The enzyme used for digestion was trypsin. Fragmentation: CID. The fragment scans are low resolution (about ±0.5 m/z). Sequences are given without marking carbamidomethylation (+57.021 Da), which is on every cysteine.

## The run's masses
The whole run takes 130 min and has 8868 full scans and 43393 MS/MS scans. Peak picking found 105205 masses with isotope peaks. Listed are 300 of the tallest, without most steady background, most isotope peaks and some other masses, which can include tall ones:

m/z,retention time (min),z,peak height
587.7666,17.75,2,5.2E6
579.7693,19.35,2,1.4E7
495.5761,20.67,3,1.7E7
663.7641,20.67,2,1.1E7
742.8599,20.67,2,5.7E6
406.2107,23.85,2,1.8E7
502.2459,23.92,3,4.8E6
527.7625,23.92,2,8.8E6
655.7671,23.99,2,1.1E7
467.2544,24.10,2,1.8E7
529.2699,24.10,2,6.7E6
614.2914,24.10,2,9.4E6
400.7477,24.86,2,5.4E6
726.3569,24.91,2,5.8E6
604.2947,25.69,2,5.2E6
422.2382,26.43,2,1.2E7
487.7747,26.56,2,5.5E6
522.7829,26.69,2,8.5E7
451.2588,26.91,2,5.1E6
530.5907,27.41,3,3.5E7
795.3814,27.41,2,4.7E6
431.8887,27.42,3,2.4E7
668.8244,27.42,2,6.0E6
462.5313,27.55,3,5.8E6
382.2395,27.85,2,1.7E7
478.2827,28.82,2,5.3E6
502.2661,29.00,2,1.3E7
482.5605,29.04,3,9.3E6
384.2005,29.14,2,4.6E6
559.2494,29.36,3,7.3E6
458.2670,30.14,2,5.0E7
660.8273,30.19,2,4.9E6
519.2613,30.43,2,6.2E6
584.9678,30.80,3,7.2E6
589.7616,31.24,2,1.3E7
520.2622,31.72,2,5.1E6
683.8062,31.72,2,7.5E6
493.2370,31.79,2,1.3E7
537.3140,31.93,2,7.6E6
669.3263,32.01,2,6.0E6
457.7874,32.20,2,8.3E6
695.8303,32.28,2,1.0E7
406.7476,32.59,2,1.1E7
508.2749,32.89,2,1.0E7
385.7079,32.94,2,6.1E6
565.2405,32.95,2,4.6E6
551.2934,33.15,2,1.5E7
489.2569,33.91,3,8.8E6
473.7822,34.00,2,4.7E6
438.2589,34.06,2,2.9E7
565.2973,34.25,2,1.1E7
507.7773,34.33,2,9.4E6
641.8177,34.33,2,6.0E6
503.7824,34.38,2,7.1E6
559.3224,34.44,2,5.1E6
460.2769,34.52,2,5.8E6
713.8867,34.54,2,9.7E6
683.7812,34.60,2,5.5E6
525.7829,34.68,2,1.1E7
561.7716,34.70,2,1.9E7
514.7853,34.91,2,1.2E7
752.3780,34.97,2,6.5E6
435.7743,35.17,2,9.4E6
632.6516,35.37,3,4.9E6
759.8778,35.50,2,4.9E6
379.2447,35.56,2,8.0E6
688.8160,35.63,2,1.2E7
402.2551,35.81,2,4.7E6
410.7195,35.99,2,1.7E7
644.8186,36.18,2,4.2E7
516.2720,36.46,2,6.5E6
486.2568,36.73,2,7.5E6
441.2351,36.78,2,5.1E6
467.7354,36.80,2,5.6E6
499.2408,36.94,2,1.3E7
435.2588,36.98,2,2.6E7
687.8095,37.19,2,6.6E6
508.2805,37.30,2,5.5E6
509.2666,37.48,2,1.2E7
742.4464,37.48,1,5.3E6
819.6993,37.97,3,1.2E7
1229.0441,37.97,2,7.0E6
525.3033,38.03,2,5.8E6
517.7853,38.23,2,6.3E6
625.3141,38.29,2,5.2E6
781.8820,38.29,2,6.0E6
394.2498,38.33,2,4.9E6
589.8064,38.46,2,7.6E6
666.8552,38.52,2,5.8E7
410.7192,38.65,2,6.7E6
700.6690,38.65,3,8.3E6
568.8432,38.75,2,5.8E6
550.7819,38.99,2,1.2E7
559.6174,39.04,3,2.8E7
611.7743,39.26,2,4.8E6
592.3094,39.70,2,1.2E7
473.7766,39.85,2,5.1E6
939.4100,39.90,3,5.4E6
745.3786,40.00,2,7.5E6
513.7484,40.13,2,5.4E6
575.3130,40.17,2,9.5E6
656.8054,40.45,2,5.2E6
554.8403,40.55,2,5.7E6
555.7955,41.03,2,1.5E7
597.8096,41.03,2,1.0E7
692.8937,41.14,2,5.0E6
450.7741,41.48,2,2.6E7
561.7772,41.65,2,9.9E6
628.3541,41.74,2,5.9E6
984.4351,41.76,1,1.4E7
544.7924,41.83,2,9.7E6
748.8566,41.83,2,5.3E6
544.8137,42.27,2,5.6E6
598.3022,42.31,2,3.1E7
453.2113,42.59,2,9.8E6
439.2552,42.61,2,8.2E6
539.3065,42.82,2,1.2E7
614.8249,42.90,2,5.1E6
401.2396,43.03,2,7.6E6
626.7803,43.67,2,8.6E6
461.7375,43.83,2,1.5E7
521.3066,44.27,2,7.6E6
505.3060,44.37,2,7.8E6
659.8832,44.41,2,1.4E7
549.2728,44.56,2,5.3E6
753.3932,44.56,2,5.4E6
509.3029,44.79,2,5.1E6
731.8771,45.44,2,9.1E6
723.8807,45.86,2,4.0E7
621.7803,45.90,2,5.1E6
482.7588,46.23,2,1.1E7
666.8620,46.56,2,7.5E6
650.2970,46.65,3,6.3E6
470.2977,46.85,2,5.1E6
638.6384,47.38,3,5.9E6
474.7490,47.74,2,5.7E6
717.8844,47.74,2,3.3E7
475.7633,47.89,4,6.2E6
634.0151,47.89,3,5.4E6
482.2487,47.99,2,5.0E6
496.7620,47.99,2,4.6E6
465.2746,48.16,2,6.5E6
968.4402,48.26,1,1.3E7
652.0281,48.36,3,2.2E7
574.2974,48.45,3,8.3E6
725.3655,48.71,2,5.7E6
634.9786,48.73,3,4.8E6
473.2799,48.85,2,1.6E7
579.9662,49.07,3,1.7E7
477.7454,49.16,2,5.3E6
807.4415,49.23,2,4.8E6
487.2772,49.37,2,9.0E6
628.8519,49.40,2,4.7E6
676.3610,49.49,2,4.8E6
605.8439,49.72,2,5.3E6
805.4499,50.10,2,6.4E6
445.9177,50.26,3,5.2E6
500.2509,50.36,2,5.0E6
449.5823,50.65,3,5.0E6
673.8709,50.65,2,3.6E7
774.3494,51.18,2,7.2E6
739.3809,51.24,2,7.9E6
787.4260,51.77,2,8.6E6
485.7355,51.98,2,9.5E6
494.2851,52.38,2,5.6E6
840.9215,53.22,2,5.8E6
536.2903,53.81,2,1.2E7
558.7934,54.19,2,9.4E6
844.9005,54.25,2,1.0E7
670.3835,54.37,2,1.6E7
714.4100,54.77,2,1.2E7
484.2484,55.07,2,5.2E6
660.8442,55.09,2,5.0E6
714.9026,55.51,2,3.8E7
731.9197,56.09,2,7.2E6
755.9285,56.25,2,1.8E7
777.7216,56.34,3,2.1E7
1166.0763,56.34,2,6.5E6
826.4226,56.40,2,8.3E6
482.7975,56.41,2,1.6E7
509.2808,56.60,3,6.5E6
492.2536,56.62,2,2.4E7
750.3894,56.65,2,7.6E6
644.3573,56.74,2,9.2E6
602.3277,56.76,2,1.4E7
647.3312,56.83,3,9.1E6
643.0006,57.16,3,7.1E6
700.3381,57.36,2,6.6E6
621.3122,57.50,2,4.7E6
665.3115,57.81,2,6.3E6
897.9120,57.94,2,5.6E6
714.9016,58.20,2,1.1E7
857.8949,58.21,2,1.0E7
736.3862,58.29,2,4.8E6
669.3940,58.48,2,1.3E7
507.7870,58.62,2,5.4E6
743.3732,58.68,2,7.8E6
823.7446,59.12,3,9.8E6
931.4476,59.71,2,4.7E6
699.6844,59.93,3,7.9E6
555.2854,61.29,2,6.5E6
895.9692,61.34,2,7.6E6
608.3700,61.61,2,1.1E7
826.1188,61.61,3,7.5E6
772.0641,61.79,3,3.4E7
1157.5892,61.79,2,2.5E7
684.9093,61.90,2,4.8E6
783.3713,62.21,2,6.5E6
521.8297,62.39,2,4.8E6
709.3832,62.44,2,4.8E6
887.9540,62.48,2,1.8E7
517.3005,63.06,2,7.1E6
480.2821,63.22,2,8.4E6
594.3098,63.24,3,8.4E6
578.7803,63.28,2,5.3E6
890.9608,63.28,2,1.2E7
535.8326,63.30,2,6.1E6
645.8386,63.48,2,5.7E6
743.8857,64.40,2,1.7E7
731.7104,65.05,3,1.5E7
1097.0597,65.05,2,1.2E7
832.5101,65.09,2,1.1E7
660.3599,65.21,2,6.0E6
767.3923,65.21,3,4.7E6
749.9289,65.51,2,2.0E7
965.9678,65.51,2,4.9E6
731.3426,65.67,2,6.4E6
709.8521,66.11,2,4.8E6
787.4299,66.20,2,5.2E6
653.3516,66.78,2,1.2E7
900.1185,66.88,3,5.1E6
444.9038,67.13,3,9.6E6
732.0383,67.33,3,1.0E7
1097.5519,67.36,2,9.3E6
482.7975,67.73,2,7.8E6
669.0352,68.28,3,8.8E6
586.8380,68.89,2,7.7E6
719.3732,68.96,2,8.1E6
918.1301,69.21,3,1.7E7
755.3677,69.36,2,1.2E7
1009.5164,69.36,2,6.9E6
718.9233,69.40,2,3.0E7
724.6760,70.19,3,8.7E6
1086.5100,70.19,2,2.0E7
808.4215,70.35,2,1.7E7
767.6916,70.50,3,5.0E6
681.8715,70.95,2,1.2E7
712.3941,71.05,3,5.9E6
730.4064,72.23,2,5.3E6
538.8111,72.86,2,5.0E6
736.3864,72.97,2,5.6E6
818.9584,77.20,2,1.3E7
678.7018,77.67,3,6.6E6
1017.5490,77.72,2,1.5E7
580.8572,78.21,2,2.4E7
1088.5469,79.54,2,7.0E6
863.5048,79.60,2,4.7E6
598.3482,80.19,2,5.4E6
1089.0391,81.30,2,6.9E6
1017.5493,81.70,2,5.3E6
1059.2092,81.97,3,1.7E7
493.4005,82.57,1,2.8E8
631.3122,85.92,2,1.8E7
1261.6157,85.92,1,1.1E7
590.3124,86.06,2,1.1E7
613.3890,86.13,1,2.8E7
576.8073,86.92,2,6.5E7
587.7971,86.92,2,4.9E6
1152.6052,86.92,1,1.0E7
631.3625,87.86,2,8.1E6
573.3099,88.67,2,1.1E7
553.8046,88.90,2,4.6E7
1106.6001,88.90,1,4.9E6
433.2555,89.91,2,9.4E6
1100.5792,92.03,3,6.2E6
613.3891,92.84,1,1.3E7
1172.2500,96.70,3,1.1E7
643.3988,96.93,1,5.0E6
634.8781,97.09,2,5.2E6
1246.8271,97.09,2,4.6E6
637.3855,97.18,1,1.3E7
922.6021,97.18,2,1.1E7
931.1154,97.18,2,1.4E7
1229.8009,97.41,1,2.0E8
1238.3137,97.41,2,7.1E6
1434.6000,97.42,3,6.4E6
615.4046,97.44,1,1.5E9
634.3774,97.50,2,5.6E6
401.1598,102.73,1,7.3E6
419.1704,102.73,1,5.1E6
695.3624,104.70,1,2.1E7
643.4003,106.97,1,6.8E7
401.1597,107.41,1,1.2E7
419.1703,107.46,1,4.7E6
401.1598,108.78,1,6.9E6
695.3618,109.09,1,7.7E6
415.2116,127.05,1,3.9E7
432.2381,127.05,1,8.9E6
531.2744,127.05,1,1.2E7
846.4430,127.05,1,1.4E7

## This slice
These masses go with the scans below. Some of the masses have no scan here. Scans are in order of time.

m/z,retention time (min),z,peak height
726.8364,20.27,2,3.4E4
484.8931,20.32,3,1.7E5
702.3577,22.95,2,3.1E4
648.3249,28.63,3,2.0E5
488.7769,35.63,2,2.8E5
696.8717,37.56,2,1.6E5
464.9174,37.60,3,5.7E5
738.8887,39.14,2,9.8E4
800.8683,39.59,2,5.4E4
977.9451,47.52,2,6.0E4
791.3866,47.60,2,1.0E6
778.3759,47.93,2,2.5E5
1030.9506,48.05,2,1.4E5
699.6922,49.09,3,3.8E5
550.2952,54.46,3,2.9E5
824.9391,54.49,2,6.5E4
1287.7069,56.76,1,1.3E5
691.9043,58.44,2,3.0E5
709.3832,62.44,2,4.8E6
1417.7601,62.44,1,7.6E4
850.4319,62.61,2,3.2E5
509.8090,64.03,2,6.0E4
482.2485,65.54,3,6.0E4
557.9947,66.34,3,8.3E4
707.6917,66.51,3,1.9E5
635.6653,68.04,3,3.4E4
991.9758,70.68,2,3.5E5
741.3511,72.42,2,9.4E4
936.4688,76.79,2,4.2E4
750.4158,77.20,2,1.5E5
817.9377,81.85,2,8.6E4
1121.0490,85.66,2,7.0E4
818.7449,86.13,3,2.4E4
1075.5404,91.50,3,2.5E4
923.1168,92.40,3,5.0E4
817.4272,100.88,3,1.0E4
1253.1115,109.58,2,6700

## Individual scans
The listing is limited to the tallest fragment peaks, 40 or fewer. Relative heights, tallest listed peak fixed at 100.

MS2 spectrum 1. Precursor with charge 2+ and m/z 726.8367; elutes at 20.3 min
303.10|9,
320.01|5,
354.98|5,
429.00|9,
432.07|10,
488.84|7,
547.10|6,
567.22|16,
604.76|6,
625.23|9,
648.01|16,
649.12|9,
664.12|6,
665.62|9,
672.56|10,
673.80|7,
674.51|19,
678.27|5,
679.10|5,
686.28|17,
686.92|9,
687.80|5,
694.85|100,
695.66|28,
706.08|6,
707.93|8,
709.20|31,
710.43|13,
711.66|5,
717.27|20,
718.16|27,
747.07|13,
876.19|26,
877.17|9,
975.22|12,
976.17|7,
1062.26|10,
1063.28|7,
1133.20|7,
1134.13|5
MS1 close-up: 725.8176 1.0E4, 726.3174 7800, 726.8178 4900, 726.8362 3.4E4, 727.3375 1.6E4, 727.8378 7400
Matched peaks:
y2	303.10
y3	432.07
y4	547.10
y5	648.01
y6	747.07
y7	876.19
y8	975.22
y9	1062.26
y10²⁺	567.22
b3	320.01
b7	706.08
y5 13C	649.12
y7 13C	877.17
y8 13C	976.17
y9 13C	1063.28
Top hit: M[+15.9949]GDASVEVTDEKR
Probability correct: 0.99
Close rivals: -

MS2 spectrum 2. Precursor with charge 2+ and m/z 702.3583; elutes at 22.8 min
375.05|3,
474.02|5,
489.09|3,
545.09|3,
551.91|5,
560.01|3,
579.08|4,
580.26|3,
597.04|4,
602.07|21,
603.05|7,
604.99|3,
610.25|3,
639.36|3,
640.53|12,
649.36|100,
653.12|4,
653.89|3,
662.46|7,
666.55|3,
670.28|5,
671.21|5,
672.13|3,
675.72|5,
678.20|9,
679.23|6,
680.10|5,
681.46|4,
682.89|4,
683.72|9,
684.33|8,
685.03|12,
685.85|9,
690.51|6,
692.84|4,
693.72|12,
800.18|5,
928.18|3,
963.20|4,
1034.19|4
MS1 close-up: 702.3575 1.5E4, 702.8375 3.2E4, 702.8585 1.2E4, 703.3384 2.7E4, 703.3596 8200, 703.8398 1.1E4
Matched peaks:
y3	375.05
y4	489.09
Top hit: IANAAQQM[+15.9949]ANVTR
Probability correct: 0.99
Close rivals: -

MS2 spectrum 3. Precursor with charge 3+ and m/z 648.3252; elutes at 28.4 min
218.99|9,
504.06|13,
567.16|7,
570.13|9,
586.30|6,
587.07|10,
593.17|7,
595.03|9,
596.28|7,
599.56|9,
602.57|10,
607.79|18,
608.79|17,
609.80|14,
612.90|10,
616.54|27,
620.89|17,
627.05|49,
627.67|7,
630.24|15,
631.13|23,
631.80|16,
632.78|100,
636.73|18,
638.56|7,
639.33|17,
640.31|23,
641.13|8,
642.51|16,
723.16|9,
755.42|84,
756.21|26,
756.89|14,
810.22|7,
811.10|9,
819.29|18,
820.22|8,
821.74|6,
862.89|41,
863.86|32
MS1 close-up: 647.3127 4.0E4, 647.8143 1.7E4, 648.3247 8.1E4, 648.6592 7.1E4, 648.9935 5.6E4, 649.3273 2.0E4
Matched peaks:
y5	616.54
y13²⁺	755.42
y13³⁺	504.06
y15²⁺	862.89
b2	218.99
y14²⁺ or b15-H2O²⁺	819.29
precursor-H2O³⁺	642.51
Top hit: M[+15.9949]ASQPM[+15.9949]NNARPPTVQIR
Probability correct: 0.75
Close rivals: -

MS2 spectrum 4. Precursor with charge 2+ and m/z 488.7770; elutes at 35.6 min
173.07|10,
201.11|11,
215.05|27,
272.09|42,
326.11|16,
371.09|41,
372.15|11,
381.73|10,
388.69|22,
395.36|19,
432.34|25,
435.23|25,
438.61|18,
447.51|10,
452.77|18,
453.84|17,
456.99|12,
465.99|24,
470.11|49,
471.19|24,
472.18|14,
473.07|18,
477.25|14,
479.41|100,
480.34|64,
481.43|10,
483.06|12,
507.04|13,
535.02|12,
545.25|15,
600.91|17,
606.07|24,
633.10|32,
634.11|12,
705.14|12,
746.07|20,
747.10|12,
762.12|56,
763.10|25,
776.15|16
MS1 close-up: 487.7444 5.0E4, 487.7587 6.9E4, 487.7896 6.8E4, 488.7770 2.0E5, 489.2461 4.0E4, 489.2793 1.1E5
Matched peaks:
y2	272.09
y3	371.09
y4	470.11
y5	633.10
y6	762.12
y6²⁺	381.73
y7²⁺	432.34
b2	215.05
b4	507.04
b5	606.07
b6	705.14
b3-H2O	326.11
precursor-H2O²⁺	479.41
y3 13C	372.15
y5 13C	634.11
y6 13C	763.10
Top hit: LTEYVVPR
Probability correct: 0.99
Close rivals: -

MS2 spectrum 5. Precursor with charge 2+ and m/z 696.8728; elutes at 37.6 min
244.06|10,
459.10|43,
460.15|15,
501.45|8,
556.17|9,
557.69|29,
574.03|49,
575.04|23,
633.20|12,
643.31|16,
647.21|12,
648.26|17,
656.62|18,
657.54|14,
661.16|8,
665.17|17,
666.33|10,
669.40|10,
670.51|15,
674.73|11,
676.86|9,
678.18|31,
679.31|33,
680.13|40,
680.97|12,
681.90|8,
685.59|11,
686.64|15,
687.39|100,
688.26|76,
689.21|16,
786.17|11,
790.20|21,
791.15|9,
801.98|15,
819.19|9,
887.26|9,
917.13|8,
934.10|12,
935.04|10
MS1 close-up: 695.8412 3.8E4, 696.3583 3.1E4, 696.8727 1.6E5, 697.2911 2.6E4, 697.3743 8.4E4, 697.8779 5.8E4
Matched peaks:
y2	244.06
y4	459.10
y5	574.03
y7	786.17
y8	887.26
y10²⁺	557.69
b7	819.19
b8	934.10
b8-NH3	917.13
y4 13C	460.15
y5 13C	575.04
Top hit: YDLNTVIN[+0.9840]SKPK
Probability correct: 0.90
Close rivals: -

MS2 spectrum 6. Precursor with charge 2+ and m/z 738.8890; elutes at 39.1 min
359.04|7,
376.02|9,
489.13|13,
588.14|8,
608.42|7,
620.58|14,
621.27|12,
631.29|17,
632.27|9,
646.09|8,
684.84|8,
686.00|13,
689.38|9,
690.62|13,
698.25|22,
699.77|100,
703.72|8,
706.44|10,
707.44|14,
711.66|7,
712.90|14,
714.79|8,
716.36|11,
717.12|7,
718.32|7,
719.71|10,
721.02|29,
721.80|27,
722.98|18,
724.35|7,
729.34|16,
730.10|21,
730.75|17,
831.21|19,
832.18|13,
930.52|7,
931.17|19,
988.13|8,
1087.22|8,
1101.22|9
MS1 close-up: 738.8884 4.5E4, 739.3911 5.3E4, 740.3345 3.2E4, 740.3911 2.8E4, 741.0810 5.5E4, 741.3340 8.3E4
Matched peaks:
y7	831.21
b5	646.09
precursor-H2O²⁺	730.10
y7 13C	832.18
Top hit: FLEQQNQVLETK
Probability correct: 0.30
Close rivals: -

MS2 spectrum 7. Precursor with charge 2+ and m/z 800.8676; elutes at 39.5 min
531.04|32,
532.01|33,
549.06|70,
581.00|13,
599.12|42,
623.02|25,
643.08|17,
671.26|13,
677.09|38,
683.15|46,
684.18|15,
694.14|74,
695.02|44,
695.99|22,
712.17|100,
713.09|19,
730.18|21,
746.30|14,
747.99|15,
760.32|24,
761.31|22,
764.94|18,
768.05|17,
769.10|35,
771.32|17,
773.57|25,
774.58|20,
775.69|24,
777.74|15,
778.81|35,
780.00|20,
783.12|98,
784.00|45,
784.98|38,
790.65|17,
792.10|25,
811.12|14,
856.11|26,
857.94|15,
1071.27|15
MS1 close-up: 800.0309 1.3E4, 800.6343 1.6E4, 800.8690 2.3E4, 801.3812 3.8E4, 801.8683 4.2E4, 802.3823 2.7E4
Matched peaks:
y7	769.10
y8	856.11
y13²⁺	643.08
b6	531.04
Top hit: EGEGSATLSM[+15.9949]AYAAAR
Probability correct: 0.25
Close rivals: -

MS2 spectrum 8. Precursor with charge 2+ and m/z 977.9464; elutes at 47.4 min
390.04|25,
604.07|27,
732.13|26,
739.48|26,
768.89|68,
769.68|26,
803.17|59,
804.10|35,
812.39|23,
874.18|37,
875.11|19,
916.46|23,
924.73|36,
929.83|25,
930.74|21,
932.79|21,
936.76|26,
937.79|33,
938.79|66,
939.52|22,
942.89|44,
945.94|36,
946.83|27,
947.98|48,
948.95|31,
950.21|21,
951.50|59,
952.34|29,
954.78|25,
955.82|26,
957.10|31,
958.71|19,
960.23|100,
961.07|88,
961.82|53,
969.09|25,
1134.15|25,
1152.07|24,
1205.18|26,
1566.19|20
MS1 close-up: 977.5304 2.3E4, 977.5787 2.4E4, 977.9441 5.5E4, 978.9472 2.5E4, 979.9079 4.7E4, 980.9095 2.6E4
Matched peaks:
y3	390.04
y5	604.07
y7	803.17
y8	874.18
y14²⁺	768.89
y15²⁺	812.39
b9-H2O	950.21
y6 or b7-H2O	732.13
y7 13C	804.10
y8 13C	875.11
Top hit: DESSPYAAM[+15.9949]LAAQDVSQR
Probability correct: 0.99
Close rivals: -

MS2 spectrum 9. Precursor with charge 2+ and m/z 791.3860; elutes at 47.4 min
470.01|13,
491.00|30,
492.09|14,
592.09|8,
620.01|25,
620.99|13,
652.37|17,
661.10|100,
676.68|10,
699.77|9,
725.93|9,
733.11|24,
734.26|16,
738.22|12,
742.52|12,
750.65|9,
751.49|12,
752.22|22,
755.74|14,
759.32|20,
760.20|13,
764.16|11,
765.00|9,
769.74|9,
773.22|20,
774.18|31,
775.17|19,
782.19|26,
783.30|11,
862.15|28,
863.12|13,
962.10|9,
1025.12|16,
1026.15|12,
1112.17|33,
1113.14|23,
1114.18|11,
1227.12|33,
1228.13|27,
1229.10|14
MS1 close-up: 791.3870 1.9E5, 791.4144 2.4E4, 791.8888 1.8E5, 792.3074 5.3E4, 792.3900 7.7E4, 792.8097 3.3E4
Matched peaks:
y5	491.00
y6	620.01
y7	733.11
y8	862.15
y9	1025.12
y10	1112.17
y11	1227.12
b5	470.01
b9	962.10
precursor-H2O²⁺	782.19
y6 13C	620.99
y8 13C	863.12
y9 13C	1026.15
y10 13C	1113.14
y11 13C	1228.13
Top hit: LGALDSYEIEGGETK
Probability correct: 0.99
Close rivals: -

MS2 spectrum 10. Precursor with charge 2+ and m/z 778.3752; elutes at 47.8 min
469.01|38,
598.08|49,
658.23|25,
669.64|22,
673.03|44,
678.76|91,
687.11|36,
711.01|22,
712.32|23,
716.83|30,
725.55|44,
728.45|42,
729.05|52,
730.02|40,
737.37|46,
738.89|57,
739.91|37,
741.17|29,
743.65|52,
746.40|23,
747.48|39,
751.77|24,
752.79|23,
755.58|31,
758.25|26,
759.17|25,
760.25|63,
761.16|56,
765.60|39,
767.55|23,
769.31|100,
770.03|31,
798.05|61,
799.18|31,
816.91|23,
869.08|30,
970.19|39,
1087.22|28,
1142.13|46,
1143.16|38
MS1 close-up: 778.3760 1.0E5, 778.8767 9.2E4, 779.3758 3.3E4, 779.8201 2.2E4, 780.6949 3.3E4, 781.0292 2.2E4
Matched peaks:
y3	469.01
y4	598.08
y5	711.01
y6	798.05
y7	869.08
y8	970.19
y10	1142.13
y12²⁺	678.76
b7	687.11
b8	758.25
b11	1087.22
y12-H2O²⁺	669.64
b8-NH3	741.17
precursor-H2O²⁺	769.31
y6 13C	799.18
y10 13C	1143.16
Top hit: AQTLGDTASLEFM[+15.9949]R
Probability correct: 0.99
Close rivals: -

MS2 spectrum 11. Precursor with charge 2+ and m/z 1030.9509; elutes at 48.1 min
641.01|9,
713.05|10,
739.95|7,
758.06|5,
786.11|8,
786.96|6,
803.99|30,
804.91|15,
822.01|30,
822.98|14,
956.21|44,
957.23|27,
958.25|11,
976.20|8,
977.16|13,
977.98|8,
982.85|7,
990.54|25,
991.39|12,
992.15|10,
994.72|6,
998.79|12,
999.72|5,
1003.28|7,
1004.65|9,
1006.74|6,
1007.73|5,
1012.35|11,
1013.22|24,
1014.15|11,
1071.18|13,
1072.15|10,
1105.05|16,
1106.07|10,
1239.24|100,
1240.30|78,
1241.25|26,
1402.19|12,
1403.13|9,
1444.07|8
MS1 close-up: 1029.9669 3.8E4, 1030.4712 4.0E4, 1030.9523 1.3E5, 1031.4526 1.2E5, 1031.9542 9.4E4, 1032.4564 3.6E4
Matched peaks:
y8	956.21
y9	1071.18
y11	1239.24
y12	1402.19
b6	822.01
b9	1105.05
b12	1444.07
b5-H2O	641.01
b6-H2O	803.99
b6-H2O 13C	804.91
b6 13C	822.98
y8 13C	957.23
y9 13C	1072.15
b9 13C	1106.07
y11 13C	1240.30
y12 13C	1403.13
Top hit: YSM[+15.9949]CTYPADPNQELDLK
Probability correct: 0.90
Close rivals: -

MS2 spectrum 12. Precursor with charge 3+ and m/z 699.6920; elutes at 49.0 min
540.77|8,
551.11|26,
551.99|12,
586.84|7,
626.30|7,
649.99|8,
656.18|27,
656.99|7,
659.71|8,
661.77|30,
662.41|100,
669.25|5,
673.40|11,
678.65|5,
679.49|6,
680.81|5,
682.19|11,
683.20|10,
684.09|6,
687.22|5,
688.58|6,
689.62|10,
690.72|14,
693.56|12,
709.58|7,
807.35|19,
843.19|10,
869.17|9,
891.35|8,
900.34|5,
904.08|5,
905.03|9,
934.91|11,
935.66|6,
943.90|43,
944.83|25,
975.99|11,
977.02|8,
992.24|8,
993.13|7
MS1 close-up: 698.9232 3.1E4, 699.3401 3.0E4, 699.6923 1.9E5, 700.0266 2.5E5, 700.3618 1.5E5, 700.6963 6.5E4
Matched peaks:
y5	551.11
y6	679.49
y10²⁺	540.77
y15²⁺	807.35
y16²⁺	843.19
y18²⁺	943.90
b13²⁺	659.71
b19²⁺	975.99
y19³⁺ or y6-NH3	662.41
y5 13C	551.99
Top hit: LPSDASLYGLGENTQPHGIK
Probability correct: 0.99
Close rivals: -

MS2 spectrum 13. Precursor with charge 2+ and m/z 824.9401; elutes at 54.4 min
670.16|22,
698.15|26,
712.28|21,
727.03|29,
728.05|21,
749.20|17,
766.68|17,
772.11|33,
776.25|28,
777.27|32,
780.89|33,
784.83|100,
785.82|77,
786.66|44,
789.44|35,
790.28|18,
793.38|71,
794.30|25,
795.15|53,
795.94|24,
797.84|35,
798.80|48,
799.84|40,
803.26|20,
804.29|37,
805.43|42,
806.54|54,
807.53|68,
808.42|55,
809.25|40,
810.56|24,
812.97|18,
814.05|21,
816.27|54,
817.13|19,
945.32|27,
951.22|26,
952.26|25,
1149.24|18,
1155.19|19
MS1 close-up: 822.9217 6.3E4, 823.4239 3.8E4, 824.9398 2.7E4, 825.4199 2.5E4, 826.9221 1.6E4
Matched peaks:
y8	951.22
b6	698.15
b8-NH3	945.32
a6 or y6-NH3	670.16
Top hit: YGLNHITYLIEQGK
Probability correct: 0.60
Close rivals: -

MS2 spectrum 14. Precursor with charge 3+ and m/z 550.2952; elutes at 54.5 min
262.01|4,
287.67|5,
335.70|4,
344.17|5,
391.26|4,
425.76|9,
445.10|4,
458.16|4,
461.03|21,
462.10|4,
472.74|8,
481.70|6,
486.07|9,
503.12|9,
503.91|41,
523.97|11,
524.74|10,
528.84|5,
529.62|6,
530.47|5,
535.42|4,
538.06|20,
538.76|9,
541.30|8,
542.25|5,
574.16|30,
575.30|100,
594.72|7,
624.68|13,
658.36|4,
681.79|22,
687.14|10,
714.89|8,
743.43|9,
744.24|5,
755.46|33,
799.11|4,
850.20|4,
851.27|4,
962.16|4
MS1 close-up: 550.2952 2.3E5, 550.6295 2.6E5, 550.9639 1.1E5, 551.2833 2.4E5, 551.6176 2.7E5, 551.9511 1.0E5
Matched peaks:
y4	461.03
y5	574.16
y5²⁺	287.67
y6	687.14
y6²⁺	344.17
y7	850.20
y7²⁺	425.76
y11²⁺	658.36
y13²⁺	743.43
b7	799.11
b8	962.16
b8²⁺	481.70
b9²⁺	538.06
b10²⁺	594.72
y9-H2O²⁺ or y9-NH3²⁺	523.97
y4 13C	462.10
Top hit: YGLNHITYLIEQGK
Probability correct: 0.99
Close rivals: -

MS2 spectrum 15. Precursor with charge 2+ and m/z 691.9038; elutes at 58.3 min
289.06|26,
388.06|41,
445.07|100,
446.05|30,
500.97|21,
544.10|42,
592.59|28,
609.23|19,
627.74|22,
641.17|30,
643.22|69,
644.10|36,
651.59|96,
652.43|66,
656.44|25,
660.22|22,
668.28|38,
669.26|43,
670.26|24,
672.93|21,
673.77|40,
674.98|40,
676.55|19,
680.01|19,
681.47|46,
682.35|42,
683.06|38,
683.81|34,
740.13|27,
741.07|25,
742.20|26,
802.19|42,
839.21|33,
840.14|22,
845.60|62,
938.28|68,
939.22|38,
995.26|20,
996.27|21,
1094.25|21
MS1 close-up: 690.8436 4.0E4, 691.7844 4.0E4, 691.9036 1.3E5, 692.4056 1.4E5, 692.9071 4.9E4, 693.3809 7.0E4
Matched peaks:
y3	289.06
y4	388.06
y5	445.07
y6	544.10
y7	643.22
y8	742.20
b6	641.17
b7	740.13
b8	839.21
b9	938.28
b10	995.26
precursor-H2O²⁺	683.06
y5 13C	446.05
y7 13C	644.10
b8 13C	840.14
b9 13C	939.22
Top hit: VLEADIVVVGVGGR
Probability correct: 0.70
Close rivals: -

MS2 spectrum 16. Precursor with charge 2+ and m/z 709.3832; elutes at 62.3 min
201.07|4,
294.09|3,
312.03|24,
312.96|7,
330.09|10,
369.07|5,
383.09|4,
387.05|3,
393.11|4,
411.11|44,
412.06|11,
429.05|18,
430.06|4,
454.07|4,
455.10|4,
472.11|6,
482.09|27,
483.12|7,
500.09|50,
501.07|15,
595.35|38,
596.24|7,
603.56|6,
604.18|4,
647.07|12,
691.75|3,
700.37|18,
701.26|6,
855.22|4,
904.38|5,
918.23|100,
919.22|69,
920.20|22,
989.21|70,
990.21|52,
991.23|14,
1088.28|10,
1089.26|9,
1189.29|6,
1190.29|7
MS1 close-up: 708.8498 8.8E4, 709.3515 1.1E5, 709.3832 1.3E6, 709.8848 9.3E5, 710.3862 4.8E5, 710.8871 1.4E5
Matched peaks:
y2	294.09
y3	393.11
y8	918.23
y9	989.21
y10	1088.28
y11	1189.29
y11²⁺	595.35
b3	330.09
b4	429.05
b5	500.09
b3-H2O	312.03
b5-H2O	482.09
a2	201.07
a5	472.11
y7²⁺ or b4-H2O	411.11
precursor-H2O²⁺	700.37
b4 13C	430.06
b5-H2O 13C	483.12
b5 13C	501.07
y8 13C	919.22
y9 13C	990.21
Top hit: DITVAPGEEIVFK
Probability correct: 0.99
Close rivals: -

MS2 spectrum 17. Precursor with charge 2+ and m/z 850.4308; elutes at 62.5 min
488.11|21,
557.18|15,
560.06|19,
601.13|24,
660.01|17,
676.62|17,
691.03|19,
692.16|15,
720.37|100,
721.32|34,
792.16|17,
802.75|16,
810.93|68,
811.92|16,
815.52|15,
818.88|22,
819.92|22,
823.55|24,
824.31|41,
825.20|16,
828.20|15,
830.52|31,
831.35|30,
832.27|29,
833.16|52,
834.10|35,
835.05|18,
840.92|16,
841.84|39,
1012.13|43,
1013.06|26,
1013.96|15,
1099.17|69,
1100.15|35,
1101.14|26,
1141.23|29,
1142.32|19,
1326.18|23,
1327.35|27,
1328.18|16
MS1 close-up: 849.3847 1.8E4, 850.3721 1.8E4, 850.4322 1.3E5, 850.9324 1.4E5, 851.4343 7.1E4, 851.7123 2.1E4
Matched peaks:
y6	691.03
y7	792.16
y9	1012.13
y10	1099.17
y13	1326.18
y14²⁺	720.37
b5	488.11
b6	601.13
b8-H2O	833.16
a7	660.01
b8-H2O 13C	834.10
y9 13C	1013.06
y10 13C	1100.15
Top hit: LFIGGLSYGTDDNSLK
Probability correct: 0.90
Close rivals: -

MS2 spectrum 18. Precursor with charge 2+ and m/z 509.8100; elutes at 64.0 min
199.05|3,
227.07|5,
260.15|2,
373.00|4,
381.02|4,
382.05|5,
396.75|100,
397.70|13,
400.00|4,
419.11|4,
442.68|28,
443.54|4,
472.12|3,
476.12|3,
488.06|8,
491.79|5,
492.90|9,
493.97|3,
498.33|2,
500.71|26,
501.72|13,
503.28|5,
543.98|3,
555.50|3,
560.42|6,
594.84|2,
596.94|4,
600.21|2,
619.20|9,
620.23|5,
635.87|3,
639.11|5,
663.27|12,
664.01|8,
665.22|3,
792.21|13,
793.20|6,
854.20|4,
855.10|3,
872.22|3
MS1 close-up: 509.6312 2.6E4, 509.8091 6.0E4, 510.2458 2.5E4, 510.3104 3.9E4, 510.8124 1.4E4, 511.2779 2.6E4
Matched peaks: -
Top hit: no confident match

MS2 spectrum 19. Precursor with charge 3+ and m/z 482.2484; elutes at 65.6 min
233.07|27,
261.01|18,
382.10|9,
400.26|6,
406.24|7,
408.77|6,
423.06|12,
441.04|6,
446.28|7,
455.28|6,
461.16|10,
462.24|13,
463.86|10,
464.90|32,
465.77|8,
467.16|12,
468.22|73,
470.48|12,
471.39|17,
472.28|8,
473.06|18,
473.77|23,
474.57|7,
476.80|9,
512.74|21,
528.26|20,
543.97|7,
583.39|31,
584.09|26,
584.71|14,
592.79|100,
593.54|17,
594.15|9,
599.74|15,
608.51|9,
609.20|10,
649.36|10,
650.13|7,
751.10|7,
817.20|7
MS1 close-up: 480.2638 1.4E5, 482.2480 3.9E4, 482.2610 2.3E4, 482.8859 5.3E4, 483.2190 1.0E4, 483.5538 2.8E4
Matched peaks:
y5	609.20
y8²⁺	528.26
y9²⁺	592.79
y10²⁺	649.36
b2	261.01
b7²⁺	467.16
b9-H2O²⁺	583.39
a2	233.07
Top hit: FLELM[+15.9949]WPHLDK
Probability correct: 0.99
Close rivals: -

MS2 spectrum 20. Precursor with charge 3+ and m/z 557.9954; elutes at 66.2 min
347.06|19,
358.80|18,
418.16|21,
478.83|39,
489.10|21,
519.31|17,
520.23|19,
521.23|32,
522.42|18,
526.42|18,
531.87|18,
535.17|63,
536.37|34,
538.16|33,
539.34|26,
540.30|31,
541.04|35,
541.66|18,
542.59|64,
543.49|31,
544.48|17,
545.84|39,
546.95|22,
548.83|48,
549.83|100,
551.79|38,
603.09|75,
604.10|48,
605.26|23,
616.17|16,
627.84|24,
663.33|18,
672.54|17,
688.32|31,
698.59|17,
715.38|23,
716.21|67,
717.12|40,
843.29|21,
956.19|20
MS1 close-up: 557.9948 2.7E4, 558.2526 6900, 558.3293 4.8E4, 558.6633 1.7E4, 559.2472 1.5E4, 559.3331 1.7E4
Matched peaks:
y3	347.06
y4	418.16
y5	489.10
y6	603.09
y7²⁺	358.80
b7	843.29
b8	956.19
b8²⁺	478.83
b9²⁺	535.17
b11²⁺	627.84
b12²⁺	663.33
b9-H2O²⁺	526.42
y14³⁺ or y10-H2O²⁺	520.23
y7 or y13²⁺	716.21
precursor-H2O³⁺	551.79
Top hit: LKPEFIDIINAATVK
Probability correct: 0.90
Close rivals: -

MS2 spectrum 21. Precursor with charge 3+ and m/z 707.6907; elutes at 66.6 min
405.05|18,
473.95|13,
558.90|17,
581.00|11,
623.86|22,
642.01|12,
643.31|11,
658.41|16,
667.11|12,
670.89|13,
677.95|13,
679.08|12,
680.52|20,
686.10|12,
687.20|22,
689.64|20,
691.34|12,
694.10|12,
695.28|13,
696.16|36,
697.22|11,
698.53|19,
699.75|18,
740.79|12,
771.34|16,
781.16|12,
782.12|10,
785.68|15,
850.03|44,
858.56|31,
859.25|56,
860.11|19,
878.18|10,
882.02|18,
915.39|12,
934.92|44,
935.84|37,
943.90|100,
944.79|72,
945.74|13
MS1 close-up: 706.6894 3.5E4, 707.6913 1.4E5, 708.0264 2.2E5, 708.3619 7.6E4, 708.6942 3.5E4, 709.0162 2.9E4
Matched peaks:
y7	781.16
y10²⁺	558.90
y16²⁺	915.39
y17²⁺	943.90
b4	405.05
b12²⁺	670.89
b15²⁺ or y15²⁺	859.25
Top hit: SFGLFKPDLSM[+15.9949]TYDVGLSK
Probability correct: 0.98
Close rivals: -

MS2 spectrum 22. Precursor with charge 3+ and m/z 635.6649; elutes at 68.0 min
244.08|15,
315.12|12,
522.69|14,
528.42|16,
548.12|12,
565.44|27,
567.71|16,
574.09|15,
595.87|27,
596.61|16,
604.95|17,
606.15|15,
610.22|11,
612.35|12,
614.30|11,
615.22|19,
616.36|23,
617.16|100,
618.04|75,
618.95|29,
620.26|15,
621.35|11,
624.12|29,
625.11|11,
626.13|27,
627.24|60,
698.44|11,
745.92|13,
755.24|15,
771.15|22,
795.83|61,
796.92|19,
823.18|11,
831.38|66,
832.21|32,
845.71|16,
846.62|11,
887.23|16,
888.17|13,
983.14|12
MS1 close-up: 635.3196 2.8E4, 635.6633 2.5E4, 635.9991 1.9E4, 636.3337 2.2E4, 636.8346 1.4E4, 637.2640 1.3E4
Matched peaks: -
Top hit: unassigned

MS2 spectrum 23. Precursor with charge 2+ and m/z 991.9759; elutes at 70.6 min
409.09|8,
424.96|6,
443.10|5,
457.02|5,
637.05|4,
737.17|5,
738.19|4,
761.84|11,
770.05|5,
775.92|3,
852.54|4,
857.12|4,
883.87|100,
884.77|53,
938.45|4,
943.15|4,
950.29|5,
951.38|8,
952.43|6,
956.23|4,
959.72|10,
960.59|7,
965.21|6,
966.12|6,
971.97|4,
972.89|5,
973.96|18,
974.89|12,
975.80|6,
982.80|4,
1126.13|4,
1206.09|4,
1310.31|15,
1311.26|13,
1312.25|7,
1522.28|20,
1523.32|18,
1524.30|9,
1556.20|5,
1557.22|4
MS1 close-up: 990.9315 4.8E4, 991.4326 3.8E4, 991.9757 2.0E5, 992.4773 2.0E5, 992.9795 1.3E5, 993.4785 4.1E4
Matched peaks:
y3	409.09
y6	737.17
y11	1310.31
y13	1522.28
y13²⁺	761.84
y15²⁺	883.87
b7	770.05
b8	857.12
b4-H2O	443.10
precursor-H2O²⁺	982.80
y11 13C	1311.26
y13 13C	1523.32
Top hit: ESPM[+15.9949]PDPSELFTNIYVK
Probability correct: 0.99
Close rivals: -

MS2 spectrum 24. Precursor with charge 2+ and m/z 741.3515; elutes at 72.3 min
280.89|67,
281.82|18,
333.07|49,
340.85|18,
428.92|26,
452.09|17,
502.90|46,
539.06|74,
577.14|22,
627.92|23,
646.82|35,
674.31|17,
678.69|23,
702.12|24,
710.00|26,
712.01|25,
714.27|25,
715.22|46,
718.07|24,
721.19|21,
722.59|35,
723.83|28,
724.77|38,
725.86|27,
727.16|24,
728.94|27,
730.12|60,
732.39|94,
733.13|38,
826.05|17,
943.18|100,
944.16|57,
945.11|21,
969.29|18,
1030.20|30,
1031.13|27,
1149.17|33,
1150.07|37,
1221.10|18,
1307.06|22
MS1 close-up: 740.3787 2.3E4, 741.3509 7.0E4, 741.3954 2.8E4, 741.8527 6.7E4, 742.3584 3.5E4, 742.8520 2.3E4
Matched peaks:
y3	333.07
y7	733.13
y9	943.18
y10	1030.20
y12²⁺	646.82
b3	452.09
b4	539.06
b10	1149.17
y4-NH3	428.92
precursor-H2O²⁺	732.39
y9 13C	944.16
Top hit: [+42.0106]-M[+15.9949]DFSPLTDAIASR
Probability correct: 0.90
Close rivals: -

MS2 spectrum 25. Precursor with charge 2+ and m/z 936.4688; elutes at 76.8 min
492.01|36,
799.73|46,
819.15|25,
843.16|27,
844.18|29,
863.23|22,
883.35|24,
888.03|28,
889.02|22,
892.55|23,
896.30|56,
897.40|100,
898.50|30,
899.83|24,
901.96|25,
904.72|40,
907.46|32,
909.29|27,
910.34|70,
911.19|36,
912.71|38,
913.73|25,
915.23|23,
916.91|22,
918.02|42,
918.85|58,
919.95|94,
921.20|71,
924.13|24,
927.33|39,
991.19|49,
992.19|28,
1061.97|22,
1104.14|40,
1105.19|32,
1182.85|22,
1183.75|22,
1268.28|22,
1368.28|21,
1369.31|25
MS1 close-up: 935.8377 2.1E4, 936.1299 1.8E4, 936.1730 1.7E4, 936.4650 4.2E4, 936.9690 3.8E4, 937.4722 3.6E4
Matched peaks:
y4	492.01
y7	819.15
y9	991.19
y10	1104.14
y12	1368.28
y15²⁺	843.16
b8-H2O	863.23
precursor-H2O²⁺	927.33
y9 13C	992.19
y10 13C	1105.19
Top hit: GEFGITYLATDLVTDEK
Probability correct: 0.90
Close rivals: -

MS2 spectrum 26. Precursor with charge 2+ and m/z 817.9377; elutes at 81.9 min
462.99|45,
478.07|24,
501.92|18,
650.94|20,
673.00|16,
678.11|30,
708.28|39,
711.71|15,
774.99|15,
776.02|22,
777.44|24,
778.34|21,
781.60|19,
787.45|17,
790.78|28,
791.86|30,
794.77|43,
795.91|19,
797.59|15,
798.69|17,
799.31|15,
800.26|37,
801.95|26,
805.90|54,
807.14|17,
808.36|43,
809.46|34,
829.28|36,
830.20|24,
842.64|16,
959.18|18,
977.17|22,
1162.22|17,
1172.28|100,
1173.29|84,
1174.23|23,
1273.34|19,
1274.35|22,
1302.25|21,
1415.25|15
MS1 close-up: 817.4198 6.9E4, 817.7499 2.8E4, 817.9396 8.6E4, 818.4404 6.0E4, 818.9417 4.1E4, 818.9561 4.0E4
Matched peaks: -
Top hit: none found

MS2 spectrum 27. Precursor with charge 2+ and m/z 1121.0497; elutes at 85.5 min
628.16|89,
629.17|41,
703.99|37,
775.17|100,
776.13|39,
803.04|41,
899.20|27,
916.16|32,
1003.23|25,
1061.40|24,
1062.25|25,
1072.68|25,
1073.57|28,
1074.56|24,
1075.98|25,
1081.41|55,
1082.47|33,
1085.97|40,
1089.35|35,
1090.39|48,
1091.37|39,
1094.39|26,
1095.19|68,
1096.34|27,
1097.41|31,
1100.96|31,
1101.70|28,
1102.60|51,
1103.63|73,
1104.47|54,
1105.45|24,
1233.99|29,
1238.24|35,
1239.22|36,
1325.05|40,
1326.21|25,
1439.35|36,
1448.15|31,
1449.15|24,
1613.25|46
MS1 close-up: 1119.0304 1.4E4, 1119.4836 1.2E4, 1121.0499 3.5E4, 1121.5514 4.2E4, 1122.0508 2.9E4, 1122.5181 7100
Matched peaks:
y6	628.16
y7	775.17
y12	1238.24
b6	703.99
b7	803.04
b8	916.16
b9	1003.23
b8-NH3	899.20
y6 13C	629.17
y7 13C	776.13
Top hit: [+27.9949]-DLYGNIVLSGGTTM[+15.9949]FPGIADR
Probability correct: 0.40
Close rivals: -

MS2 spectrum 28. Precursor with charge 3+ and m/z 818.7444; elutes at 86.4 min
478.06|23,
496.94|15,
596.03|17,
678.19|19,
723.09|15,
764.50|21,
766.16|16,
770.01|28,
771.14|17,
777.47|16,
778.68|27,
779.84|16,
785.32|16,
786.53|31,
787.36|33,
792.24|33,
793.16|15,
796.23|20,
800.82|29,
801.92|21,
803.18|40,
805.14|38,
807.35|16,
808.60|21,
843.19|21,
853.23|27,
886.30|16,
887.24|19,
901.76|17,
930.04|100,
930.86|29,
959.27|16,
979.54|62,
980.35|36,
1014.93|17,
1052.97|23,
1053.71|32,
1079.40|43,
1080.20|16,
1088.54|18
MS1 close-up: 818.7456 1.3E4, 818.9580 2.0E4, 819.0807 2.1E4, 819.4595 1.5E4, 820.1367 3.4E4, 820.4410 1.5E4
Matched peaks:
y13²⁺	785.32
y16²⁺	930.04
y17²⁺	979.54
y18²⁺	1052.97
y19²⁺	1088.54
b14²⁺	786.53
y14²⁺ or b15²⁺	843.19
Top hit: DYAFVSSDYPVILTLEDHLTR
Probability correct: 0.90
Close rivals: -

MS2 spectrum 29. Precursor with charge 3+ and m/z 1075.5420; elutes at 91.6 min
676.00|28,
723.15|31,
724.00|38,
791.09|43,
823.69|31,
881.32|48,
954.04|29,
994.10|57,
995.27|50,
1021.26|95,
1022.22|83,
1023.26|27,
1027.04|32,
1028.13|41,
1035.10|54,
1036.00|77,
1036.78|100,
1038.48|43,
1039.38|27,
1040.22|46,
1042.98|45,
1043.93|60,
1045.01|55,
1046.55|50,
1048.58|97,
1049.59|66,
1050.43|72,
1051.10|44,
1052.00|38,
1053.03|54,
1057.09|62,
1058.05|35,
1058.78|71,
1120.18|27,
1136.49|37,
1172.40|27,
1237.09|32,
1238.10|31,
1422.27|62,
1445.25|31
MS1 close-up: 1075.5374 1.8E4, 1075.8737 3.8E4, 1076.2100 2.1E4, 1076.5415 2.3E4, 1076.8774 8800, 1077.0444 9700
Matched peaks:
y19²⁺	1051.10
y21²⁺	1136.49
b20²⁺	1053.03
Top hit: YNYGQAGEALGLDLLSNPDLVETDPVVSFK
Probability correct: 0.80
Close rivals: -

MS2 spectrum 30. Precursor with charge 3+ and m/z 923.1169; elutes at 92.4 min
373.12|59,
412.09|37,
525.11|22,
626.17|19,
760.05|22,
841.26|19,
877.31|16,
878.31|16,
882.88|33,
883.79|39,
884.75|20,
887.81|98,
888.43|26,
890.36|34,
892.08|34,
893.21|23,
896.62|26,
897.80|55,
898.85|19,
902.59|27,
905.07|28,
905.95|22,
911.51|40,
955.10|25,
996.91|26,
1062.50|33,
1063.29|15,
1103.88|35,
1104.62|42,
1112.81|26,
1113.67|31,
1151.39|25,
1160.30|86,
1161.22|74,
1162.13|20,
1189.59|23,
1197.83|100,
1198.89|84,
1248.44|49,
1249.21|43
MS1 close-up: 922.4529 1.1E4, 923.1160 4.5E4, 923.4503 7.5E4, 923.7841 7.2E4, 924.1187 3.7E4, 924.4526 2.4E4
Matched peaks:
y3	373.12
b14²⁺	760.05
b15²⁺	841.26
b16²⁺	897.80
b19²⁺	1062.50
b22²⁺	1197.83
b23²⁺	1248.44
b18-H2O²⁺	996.91
y20-H2O²⁺ or b20²⁺	1112.81
Top hit: IPSLDEDYGQEAAEYLSELTLGTPR
Probability correct: 0.60
Close rivals: -

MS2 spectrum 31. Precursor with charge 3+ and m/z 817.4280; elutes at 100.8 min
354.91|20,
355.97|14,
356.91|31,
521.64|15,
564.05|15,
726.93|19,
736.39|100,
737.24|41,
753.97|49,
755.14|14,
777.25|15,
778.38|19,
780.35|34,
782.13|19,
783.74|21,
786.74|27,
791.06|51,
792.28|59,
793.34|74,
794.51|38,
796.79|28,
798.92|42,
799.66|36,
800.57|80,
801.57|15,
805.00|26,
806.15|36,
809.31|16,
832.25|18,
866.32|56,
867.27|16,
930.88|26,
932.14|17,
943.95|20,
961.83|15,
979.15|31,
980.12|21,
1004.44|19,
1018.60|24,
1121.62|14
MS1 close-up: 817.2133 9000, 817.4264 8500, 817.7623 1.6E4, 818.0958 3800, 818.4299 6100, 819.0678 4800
Matched peaks: -
Top hit: not identified

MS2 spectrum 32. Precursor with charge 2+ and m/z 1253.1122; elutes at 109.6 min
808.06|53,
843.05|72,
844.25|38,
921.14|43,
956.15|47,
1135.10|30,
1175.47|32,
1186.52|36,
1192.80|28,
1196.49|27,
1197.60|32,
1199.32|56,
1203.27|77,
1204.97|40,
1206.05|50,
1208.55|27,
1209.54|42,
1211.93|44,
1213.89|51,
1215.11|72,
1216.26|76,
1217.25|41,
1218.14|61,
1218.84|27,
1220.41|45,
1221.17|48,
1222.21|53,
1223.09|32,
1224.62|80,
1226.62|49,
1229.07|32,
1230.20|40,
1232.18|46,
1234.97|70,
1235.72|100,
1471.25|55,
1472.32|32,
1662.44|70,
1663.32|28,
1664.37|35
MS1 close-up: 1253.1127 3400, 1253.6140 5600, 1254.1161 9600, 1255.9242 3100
Matched peaks:
y7	843.05
y8	956.15
b6	808.06
b7	921.14
y7 13C	844.25
Top hit: [+42.0106]-M[+15.9949]LVYQDLLTGDELLSDSFPYK
Probability correct: 0.85
Close rivals: -

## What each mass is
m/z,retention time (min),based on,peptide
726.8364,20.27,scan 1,M[+15.9949]GDASVEVTDEKR
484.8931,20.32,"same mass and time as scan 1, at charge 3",M[+15.9949]GDASVEVTDEKR
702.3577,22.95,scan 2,IANAAQQM[+15.9949]ANVTR
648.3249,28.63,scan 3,M[+15.9949]ASQPM[+15.9949]NNARPPTVQIR (uncertain)
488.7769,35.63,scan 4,LTEYVVPR
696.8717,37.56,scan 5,YDLNTVIN[+0.9840]SKPK
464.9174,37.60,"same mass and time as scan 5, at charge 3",YDLNTVIN[+0.9840]SKPK
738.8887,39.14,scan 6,FLEQQNQVLETK (only a guess)
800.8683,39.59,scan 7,EGEGSATLSM[+15.9949]AYAAAR (only a guess)
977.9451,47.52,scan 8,DESSPYAAM[+15.9949]LAAQDVSQR
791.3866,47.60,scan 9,LGALDSYEIEGGETK
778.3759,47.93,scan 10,AQTLGDTASLEFM[+15.9949]R
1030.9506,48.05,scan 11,YSM[+15.9949]CTYPADPNQELDLK
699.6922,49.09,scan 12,LPSDASLYGLGENTQPHGIK
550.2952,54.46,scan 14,YGLNHITYLIEQGK
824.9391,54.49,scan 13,YGLNHITYLIEQGK (uncertain)
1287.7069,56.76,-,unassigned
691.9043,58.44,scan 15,VLEADIVVVGVGGR (uncertain)
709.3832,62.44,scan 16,DITVAPGEEIVFK
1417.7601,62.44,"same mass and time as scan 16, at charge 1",DITVAPGEEIVFK
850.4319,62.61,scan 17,LFIGGLSYGTDDNSLK
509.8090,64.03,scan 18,unassigned
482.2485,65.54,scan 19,FLELM[+15.9949]WPHLDK
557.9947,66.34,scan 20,LKPEFIDIINAATVK
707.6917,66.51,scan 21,SFGLFKPDLSM[+15.9949]TYDVGLSK
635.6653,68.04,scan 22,unassigned
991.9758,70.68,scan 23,ESPM[+15.9949]PDPSELFTNIYVK
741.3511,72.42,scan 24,[+42.0106]-M[+15.9949]DFSPLTDAIASR
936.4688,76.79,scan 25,GEFGITYLATDLVTDEK
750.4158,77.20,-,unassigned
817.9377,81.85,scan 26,unassigned
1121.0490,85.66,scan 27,[+27.9949]-DLYGNIVLSGGTTM[+15.9949]FPGIADR (only a guess)
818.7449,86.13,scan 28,DYAFVSSDYPVILTLEDHLTR
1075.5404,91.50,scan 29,YNYGQAGEALGLDLLSNPDLVETDPVVSFK (uncertain)
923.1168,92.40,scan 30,IPSLDEDYGQEAAEYLSELTLGTPR (uncertain)
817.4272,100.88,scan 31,unassigned
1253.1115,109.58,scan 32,[+42.0106]-M[+15.9949]LVYQDLLTGDELLSDSFPYK